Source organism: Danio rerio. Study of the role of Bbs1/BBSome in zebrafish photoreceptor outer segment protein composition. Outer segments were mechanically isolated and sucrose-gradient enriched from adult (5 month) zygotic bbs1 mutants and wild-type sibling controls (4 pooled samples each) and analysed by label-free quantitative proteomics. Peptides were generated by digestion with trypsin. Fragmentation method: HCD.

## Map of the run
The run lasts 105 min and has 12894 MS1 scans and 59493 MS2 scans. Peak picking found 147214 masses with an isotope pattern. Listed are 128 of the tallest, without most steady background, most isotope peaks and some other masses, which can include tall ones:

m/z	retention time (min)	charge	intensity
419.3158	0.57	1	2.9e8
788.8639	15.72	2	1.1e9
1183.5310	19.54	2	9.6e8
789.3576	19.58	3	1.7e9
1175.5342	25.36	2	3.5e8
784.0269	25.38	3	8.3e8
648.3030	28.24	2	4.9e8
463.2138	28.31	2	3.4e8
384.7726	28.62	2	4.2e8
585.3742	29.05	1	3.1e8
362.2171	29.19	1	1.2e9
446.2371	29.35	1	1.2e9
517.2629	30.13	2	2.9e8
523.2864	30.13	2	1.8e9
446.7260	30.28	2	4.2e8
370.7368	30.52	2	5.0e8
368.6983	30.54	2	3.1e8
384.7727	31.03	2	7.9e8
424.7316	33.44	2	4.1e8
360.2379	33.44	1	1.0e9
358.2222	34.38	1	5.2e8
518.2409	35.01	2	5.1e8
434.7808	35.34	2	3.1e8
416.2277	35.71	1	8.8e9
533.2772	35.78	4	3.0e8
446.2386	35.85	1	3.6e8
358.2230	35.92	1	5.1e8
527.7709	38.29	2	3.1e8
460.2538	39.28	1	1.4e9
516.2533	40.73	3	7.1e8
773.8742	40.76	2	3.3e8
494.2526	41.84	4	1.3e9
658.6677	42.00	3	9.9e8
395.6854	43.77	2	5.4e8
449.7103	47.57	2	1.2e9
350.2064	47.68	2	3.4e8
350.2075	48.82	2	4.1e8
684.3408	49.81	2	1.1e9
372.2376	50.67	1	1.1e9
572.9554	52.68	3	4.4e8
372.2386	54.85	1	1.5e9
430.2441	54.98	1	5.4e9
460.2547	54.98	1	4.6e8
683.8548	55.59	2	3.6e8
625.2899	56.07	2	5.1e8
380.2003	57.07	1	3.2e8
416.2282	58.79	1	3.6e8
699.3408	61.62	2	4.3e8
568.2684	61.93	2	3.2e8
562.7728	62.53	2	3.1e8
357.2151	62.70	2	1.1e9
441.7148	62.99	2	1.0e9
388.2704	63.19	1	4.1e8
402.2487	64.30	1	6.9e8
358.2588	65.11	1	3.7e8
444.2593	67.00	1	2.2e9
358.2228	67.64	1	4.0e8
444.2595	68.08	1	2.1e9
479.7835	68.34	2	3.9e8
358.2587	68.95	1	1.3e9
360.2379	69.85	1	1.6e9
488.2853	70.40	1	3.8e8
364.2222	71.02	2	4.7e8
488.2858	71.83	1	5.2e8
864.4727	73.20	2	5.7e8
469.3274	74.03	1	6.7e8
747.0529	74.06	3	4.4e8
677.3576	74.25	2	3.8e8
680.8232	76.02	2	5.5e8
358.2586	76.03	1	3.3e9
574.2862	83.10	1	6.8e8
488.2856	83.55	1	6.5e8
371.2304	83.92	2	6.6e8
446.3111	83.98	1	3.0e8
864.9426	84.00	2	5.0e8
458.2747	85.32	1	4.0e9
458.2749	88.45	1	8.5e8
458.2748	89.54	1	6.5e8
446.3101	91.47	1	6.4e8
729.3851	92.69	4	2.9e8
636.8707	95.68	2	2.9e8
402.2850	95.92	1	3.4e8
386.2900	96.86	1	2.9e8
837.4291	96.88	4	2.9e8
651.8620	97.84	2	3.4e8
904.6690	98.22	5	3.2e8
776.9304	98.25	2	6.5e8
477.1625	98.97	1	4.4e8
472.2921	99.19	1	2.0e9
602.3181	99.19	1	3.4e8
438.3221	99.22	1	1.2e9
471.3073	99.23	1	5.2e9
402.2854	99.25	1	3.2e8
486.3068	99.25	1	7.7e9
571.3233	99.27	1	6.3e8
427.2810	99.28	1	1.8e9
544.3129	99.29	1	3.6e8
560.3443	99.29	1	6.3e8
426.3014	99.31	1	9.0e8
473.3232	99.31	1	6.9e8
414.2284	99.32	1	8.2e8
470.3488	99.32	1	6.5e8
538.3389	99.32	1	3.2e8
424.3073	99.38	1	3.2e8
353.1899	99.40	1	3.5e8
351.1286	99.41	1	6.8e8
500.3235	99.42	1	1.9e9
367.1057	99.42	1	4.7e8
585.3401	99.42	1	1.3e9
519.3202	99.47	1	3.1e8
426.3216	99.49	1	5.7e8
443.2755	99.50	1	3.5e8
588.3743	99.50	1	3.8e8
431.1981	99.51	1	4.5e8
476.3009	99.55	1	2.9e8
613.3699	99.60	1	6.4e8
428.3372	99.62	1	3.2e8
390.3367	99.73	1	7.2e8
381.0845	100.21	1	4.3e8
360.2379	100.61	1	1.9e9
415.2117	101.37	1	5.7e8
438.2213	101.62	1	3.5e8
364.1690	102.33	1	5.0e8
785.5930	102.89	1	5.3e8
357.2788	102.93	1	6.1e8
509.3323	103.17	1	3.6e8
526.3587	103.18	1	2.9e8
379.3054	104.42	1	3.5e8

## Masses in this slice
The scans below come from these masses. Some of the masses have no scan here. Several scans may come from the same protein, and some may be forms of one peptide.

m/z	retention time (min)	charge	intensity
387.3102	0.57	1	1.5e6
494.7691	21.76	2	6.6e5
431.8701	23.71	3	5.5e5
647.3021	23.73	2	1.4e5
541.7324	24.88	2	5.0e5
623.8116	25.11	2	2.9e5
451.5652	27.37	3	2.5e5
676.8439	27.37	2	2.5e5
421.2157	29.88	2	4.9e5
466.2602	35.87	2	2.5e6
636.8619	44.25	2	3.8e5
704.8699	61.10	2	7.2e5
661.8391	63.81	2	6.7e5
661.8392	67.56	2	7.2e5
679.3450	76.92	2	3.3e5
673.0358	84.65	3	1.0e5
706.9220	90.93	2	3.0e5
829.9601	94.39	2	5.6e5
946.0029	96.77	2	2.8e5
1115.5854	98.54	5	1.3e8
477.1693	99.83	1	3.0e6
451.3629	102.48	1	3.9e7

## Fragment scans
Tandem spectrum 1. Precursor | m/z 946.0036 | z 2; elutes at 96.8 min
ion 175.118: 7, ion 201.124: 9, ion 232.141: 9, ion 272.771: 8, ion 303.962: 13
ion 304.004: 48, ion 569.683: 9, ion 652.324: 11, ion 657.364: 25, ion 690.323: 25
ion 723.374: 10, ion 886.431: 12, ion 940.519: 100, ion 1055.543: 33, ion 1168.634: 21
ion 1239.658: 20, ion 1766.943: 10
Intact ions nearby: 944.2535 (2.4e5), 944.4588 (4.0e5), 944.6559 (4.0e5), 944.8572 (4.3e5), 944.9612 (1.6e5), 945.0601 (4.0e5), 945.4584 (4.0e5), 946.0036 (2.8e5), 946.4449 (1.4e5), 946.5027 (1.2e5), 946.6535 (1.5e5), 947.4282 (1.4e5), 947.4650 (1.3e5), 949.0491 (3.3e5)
Best match: VFEYLALDPSVPLTGGGR
How sure: 0.90
Close rivals: none found
Source protein: Mitochondrial potassium channel ATP-binding subunit (abcb8, Q56A55)
Peak labels:
mz,ion
175.118,y1 +R
232.141,y2 +G
657.364,y7
940.519,y10 +PSV
1055.543,y11 +D
1168.634,y12 +L
1239.658,y13 +A
652.324,b5
723.374,b6 +A

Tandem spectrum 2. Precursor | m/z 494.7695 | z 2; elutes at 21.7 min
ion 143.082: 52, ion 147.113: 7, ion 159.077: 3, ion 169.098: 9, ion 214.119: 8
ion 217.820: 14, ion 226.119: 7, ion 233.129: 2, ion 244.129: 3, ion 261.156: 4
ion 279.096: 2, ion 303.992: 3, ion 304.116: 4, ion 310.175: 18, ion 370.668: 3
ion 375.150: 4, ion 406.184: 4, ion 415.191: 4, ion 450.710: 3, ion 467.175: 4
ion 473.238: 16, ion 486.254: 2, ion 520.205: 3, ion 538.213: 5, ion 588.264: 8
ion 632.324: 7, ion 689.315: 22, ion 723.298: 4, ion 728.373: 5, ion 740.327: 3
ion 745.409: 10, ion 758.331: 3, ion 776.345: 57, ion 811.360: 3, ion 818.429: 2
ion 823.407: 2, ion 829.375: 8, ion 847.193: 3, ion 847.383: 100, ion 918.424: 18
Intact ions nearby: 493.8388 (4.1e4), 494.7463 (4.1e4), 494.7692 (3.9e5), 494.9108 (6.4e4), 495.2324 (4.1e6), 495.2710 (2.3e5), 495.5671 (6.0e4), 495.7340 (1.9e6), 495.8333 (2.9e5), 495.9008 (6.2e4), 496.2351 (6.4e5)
Best match: DKLEEINK
How sure: 0.90
Close rivals: none found
Source protein: Allograft inflammatory factor 1-like (aif1l, Q6PBZ5)
Peak labels:
mz,ion
147.113,y1 +K
261.156,y2 +N
632.324,y5 +EEI
745.409,y6 +L
244.129,b2 +DK
486.254,b4 +LE
226.119,b2-H2O
Another precursor seems to contribute: AAASTDYYK, charge 2, m/z 495.23; its peaks: b2 143.082, b3 214.119, y2 310.175, y3 473.238, y4 588.264, y5 689.315, y6 776.345, y7 847.383, y8 918.424

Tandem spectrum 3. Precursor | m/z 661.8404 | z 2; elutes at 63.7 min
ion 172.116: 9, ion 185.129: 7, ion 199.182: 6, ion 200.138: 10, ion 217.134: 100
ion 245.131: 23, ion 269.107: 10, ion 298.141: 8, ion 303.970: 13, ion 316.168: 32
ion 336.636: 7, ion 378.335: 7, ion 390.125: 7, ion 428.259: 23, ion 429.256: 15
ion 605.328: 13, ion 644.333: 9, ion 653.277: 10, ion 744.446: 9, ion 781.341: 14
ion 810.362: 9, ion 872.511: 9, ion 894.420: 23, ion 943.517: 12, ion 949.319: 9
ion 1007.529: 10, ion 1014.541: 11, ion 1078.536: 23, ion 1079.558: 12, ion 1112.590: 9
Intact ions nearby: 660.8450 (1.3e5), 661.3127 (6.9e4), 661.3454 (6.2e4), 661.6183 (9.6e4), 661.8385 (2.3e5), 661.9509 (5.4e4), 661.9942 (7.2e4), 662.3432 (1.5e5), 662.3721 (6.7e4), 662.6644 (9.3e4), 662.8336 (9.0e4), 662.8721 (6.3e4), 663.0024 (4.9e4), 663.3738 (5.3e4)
Best match: MLALIQM[Oxidation]ETEK
How sure: 0.99
Close rivals: none found
Source protein: NADH dehydrogenase [ubiquinone] 1 beta subcomplex subunit 5, mitochondrial isoform X1 (ndufb5, A0AC58JSR1)
Peak labels:
mz,ion
653.277,y5
781.341,y6 +Q
894.420,y7 +I
1078.536,y9 +AL
245.131,b2 +ML
316.168,b3 +A
429.256,b4 +L
1014.541,y9-CH4SO
217.134,a2
185.129,LA internal

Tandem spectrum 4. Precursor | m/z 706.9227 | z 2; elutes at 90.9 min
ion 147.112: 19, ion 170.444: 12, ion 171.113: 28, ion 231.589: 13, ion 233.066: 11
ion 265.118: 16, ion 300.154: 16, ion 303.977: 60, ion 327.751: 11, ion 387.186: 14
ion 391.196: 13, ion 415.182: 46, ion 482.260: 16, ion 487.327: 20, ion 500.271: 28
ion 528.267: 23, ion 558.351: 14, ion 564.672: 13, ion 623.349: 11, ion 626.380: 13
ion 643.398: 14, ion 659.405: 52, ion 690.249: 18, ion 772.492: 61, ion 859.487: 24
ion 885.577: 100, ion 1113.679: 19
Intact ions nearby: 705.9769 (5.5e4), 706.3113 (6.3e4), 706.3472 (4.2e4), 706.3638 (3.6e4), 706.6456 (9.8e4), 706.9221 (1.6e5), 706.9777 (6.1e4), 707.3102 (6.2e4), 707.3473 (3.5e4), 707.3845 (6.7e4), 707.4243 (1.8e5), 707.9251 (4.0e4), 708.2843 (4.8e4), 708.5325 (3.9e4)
Best match: IGEDILITAQVLK
How sure: 0.99
Close rivals: none found
Source protein: Acyl-coenzyme A thioesterase 13 (acot13, F6P1Y9)
Peak labels:
mz,ion
147.112,y1 +K
487.327,y4 +QVL
558.351,y5 +A
659.405,y6 +T
772.492,y7 +I
885.577,y8 +L
1113.679,y10 +DI
171.113,b2 +IG
300.154,b3 +E
415.182,b4 +D
528.267,b5 +I
623.349,b6-H2O
387.186,a4
500.271,a5

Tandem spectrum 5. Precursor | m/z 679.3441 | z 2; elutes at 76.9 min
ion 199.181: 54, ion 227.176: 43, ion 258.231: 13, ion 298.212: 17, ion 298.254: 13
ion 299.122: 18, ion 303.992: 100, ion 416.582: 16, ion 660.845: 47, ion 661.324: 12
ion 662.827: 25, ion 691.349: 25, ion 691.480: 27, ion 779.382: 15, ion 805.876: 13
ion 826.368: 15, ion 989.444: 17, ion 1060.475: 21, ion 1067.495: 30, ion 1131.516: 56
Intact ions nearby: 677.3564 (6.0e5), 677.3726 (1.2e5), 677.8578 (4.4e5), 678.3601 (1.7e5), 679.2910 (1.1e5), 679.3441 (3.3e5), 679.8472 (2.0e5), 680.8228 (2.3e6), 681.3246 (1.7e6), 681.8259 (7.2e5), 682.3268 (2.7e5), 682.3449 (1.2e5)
Best match: ILAAYM[Oxidation]EDFLR
How sure: 0.90
Close rivals: none found
Source protein: Phosphoserine aminotransferase (psat1, Q803I7)
Peak labels:
mz,ion
826.368,y6
989.444,y7 +Y
1060.475,y8 +A
1131.516,y9 +A
227.176,b2 +IL
298.212,b3 +A
661.324,y5-H2O
199.181,a2

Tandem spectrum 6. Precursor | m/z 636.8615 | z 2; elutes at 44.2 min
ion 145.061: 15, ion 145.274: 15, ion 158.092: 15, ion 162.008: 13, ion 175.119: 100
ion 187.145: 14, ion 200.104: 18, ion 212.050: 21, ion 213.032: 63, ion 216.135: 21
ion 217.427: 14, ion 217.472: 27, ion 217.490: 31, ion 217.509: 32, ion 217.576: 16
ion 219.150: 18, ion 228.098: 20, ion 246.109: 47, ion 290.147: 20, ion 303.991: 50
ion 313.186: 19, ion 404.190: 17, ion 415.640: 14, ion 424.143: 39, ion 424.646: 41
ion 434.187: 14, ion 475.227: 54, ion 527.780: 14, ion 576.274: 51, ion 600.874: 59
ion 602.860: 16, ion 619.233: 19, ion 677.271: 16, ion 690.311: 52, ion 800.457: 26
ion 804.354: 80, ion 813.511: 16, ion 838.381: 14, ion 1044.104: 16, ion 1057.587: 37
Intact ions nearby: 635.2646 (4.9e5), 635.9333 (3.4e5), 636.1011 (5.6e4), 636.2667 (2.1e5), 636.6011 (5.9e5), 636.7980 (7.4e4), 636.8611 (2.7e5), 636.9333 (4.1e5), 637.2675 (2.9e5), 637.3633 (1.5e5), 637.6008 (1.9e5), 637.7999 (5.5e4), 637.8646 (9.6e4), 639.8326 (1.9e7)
Best match: unassigned

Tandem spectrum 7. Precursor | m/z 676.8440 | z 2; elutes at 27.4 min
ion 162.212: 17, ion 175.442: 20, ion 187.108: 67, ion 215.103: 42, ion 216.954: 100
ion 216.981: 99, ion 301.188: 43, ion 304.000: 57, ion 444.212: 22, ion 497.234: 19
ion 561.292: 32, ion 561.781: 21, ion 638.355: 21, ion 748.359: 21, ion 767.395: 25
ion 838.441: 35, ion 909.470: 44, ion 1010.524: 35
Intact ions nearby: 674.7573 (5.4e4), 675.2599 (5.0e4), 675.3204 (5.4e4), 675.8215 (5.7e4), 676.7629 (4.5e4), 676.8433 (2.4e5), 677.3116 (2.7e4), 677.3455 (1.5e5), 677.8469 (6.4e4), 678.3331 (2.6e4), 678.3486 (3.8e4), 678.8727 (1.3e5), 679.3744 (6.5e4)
Best match: DVQTAAEISHPGK
How sure: 0.99
Close rivals: none found
Source protein: Secretogranin-3 (scg3, A3KQQ9)
Peak labels:
mz,ion
301.188,y3 +PGK
638.355,y6 +ISH
767.395,y7 +E
838.441,y8 +A
909.470,y9 +A
1010.524,y10 +T
215.103,b2 +DV
444.212,b4 +QT
561.292,y11-NH3^2
497.234,b5-H2O
187.108,a2

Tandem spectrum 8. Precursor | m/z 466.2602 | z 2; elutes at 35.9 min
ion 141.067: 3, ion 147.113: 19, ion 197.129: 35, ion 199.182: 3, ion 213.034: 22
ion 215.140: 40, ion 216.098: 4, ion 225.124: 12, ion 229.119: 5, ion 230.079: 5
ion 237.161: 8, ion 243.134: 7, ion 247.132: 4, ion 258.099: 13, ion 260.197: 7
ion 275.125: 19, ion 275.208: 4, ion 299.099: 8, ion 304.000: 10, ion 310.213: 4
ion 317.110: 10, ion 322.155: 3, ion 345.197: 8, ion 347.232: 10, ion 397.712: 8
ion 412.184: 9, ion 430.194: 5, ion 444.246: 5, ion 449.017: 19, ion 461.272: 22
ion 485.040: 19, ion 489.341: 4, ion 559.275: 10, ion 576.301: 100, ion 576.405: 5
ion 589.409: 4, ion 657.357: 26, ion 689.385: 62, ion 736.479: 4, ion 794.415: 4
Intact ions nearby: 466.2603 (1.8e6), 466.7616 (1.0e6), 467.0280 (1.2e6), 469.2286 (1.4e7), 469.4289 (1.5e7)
Best match: ELIDNSIK
How sure: 0.99
Close rivals: none found
Source protein: NADH dehydrogenase [ubiquinone] 1 beta subcomplex subunit 5, mitochondrial isoform X1 (ndufb5, A0AC58JSR1)
Peak labels:
mz,ion
147.113,y1 +K
260.197,y2 +I
347.232,y3 +S
461.272,y4 +N
576.301,y5 +D
689.385,y6 +I
345.197,y6^2
243.134,b2 +EL
444.246,y4-NH3
559.275,y5-NH3
225.124,b2-H2O
215.140,a2
229.119,ID internal
230.079,DN internal
299.099,DNS-H2O internal
317.110,DNS internal
430.194,IDNS internal

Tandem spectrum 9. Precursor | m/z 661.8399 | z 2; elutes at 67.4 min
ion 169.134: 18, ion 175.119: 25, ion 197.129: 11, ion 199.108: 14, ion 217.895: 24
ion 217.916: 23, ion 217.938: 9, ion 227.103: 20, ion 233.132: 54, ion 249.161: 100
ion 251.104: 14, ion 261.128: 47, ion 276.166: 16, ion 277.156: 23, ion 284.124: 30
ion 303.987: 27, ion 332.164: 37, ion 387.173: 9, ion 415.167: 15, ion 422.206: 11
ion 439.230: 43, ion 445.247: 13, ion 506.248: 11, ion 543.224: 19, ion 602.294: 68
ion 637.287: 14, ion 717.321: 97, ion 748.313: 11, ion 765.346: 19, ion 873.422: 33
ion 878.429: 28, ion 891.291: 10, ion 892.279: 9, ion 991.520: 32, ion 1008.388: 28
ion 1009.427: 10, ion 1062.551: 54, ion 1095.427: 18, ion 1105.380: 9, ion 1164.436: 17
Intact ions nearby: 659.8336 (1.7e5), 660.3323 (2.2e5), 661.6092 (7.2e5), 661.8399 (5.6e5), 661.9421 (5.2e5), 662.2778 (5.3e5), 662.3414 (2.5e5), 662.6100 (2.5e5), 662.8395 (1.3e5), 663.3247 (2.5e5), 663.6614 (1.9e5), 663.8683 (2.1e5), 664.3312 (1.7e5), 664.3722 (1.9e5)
Best match: M[Oxidation]LALIQMETEK
How sure: 0.99
Close rivals: none found
Source protein: NADH dehydrogenase [ubiquinone] 1 beta subcomplex subunit 5, mitochondrial isoform X1 (ndufb5, A0AC58JSR1)
Peak labels:
mz,ion
506.248,y4
637.287,y5 +M
765.346,y6 +Q
878.429,y7 +I
991.520,y8 +L
1062.551,y9 +A
261.128,b2 +M[Oxidation]L
332.164,b3 +A
445.247,b4 +L
748.313,y6-NH3
197.129,b2-CH4SO
233.132,a2

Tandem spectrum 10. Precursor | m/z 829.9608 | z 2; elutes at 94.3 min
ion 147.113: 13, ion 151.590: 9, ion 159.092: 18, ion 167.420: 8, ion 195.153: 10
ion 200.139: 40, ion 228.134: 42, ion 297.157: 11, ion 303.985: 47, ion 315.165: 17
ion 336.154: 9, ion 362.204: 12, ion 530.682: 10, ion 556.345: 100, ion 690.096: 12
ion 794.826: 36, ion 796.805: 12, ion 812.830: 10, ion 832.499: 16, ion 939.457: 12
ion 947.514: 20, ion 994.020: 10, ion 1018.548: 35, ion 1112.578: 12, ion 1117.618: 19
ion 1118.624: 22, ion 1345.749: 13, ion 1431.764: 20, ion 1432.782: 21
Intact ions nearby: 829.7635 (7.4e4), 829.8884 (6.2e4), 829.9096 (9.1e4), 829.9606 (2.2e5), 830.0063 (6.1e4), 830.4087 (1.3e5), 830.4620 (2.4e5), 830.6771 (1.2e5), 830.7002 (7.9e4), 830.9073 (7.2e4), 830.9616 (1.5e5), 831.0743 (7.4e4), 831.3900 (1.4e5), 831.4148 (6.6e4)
Best match: NLSGGLVADYIPQLAK
How sure: 0.99
Close rivals: none found
Source protein: glutaminase (glsb, A0A8N7TDH1)
Peak labels:
mz,ion
147.113,y1 +K
556.345,y5
832.499,y7 +YI
947.514,y8 +D
1018.548,y9 +A
1117.618,y10 +V
1431.764,y14
228.134,b2 +NL
315.165,b3 +S
297.157,b3-H2O
200.139,a2
1118.624,y10 iso1

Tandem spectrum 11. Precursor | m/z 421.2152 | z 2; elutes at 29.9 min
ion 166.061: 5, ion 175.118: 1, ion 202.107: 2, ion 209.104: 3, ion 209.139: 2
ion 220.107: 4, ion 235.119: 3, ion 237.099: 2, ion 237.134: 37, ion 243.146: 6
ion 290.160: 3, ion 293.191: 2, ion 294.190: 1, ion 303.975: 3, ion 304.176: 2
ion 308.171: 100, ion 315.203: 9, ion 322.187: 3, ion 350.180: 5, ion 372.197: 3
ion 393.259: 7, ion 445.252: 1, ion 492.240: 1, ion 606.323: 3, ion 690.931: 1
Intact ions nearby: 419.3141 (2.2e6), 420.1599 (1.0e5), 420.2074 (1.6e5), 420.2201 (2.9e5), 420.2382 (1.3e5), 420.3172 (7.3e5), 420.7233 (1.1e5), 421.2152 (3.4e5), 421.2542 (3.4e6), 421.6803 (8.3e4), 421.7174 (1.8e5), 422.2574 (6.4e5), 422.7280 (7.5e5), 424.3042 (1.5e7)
Best match: no peptide assigned

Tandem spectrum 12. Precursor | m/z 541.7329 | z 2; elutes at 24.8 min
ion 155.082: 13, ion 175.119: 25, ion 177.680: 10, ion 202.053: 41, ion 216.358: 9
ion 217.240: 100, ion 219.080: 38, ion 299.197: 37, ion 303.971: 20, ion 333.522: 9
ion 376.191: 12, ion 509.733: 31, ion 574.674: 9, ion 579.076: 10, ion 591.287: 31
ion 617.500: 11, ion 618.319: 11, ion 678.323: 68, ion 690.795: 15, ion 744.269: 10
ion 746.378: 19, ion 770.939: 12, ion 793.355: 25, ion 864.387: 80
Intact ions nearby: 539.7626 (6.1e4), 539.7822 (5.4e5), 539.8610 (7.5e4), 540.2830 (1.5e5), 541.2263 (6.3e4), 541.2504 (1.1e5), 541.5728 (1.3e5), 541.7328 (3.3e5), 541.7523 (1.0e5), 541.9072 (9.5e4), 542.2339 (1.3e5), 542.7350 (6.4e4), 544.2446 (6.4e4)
Best match: AM[Oxidation]ADSPGFDR
How sure: 0.99
Close rivals: none found
Source protein: Acyl-coenzyme A thioesterase 13 (acot13, F6P1Y9)
Peak labels:
mz,ion
175.119,y1 +R
591.287,y5
678.323,y6 +S
793.355,y7 +D
864.387,y8 +A
219.080,b2 +AM[Oxidation]
155.082,b2-CH4SO
509.733,prec-CH4SO^2

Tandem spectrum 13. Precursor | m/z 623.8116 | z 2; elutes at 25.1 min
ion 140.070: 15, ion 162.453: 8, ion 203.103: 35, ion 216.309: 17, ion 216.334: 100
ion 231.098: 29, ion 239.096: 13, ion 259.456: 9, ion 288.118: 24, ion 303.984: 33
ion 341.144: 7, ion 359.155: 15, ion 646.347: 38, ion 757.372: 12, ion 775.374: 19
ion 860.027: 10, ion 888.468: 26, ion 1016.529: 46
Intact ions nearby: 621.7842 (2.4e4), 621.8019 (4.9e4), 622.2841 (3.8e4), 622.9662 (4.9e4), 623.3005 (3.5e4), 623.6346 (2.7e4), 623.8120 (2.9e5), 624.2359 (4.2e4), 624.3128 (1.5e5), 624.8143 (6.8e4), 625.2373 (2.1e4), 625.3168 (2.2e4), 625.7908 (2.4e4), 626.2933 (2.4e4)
Best match: TEGAIEPTETAK
How sure: 0.90
Close rivals: none found
Source protein: glutaminase (glsb, A0A8N7TDH1)
Peak labels:
mz,ion
646.347,y6
775.374,y7 +E
888.468,y8 +I
1016.529,y10 +GA
231.098,b2 +TE
288.118,b3 +G
359.155,b4 +A
757.372,y7-H2O
341.144,b4-H2O
203.103,a2

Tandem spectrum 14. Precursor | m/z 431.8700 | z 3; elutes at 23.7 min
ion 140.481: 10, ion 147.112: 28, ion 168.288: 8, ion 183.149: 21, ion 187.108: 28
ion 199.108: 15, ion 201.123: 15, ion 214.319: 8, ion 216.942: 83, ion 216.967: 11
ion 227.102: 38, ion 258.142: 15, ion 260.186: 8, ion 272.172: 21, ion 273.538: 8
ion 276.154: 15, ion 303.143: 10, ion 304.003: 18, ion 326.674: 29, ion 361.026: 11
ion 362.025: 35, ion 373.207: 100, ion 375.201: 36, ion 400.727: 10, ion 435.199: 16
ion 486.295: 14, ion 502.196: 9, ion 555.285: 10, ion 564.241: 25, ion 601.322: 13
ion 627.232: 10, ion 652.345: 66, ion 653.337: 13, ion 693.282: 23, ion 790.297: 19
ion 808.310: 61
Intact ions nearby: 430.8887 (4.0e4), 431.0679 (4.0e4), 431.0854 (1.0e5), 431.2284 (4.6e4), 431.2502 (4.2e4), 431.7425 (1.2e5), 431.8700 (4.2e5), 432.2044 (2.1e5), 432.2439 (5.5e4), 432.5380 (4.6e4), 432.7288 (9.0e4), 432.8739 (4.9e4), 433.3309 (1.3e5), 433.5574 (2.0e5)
Best match: YRDEEDLPEK
How sure: 0.99
Close rivals: none found
Source protein: Allograft inflammatory factor 1-like (aif1l, Q6PBZ5)
Peak labels:
mz,ion
147.112,y1 +K
276.154,y2 +E
373.207,y3 +P
187.108,y3^2
486.295,y4 +L
601.322,y5 +D
435.199,b3 +YRD
564.241,b4 +E
693.282,b5 +E
808.310,b6 +D
258.142,y2-H2O
303.143,b2-NH3
790.297,b6-H2O
199.108,PE-CO internal
227.102,PE internal

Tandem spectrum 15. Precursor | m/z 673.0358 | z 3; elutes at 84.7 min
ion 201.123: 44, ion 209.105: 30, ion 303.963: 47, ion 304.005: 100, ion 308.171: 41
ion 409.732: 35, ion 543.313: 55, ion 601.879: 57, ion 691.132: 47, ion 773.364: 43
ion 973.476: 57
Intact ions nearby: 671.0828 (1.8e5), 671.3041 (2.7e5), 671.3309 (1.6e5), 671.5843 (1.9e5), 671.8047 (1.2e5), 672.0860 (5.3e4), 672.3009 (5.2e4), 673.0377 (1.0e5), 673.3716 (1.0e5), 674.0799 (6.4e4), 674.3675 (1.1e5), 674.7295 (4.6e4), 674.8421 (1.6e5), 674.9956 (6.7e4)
Best match: AHVPVTVNLLSIDDPAVEK
How sure: 0.90
Close rivals: none found
Source protein: Alanyl-tRNA editing protein Aarsd1 (aarsd1, Q6DEJ5)
Peak labels:
mz,ion
543.313,y5
773.364,y7 +DD
973.476,y9 +SI
209.105,b2 +AH
308.171,b3 +V
409.732,b8^2
201.123,VT internal

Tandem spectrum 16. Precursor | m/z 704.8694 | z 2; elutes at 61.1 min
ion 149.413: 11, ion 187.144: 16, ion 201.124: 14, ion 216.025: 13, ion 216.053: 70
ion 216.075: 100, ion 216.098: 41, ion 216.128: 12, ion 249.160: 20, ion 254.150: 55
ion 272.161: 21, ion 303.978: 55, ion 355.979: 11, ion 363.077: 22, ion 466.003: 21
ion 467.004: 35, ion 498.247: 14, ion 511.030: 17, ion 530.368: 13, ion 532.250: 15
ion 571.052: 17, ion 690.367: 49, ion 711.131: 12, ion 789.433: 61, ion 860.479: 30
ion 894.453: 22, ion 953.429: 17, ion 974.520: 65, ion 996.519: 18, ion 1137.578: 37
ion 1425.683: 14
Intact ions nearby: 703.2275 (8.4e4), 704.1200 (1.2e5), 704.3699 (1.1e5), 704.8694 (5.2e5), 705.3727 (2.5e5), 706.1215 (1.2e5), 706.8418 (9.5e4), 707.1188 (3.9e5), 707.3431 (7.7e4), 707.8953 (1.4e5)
Best match: ASLYNAVTVEDVK
How sure: 0.90
Close rivals: none found
Source protein: Phosphoserine aminotransferase (psat1, Q803I7)
Peak labels:
mz,ion
690.367,y6
789.433,y7 +V
860.479,y8 +A
974.520,y9 +N
1137.578,y10 +Y
272.161,b3 +ASL
254.150,b3-H2O

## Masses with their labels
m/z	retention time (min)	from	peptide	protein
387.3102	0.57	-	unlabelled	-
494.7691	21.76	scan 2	DKLEEINK	aif1l
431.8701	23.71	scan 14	YRDEEDLPEK	aif1l
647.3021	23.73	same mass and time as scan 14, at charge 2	YRDEEDLPEK	aif1l
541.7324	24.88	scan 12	AM[Oxidation]ADSPGFDR	acot13
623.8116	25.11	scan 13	TEGAIEPTETAK	glsb
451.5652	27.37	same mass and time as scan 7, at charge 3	DVQTAAEISHPGK	scg3
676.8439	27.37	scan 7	DVQTAAEISHPGK	scg3
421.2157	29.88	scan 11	unlabelled	-
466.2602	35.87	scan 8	ELIDNSIK	ndufb5
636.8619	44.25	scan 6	unlabelled	-
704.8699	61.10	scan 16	ASLYNAVTVEDVK	psat1
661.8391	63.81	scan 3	MLALIQM[Oxidation]ETEK	ndufb5
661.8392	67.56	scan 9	M[Oxidation]LALIQMETEK	ndufb5
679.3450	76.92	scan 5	ILAAYM[Oxidation]EDFLR	psat1
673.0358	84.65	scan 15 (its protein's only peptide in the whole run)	AHVPVTVNLLSIDDPAVEK	aarsd1 (rests on one peptide)
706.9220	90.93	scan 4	IGEDILITAQVLK	acot13
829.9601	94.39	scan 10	NLSGGLVADYIPQLAK	glsb
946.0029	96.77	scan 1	VFEYLALDPSVPLTGGGR	abcb8
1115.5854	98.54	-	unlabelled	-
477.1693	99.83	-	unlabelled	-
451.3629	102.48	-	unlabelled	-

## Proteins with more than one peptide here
- Scans 2 and 14: 2 peptides of Allograft inflammatory factor 1-like (aif1l, Q6PBZ5). These scans cover residues 22-29 and 37-46 of its 148 residues.
- Scans 3, 8 and 9: 2 peptides of NADH dehydrogenase [ubiquinone] 1 beta subcomplex subunit 5, mitochondrial isoform X1 (ndufb5, A0AC58JSR1). These scans cover residues 186-196 and 227-234 of its 239 residues.
- Scans 4 and 12: 2 peptides of Acyl-coenzyme A thioesterase 13 (acot13, F6P1Y9). These scans cover residues 20-29 and 102-114 of its 146 residues.
- Scans 5 and 16: 2 peptides of Phosphoserine aminotransferase (psat1, Q803I7). These scans cover residues 342-365 of its 368 residues.
- Scans 10 and 13: 2 peptides of glutaminase (glsb, A0A8N7TDH1). These scans cover residues 72-83 and 206-221 of its 635 residues.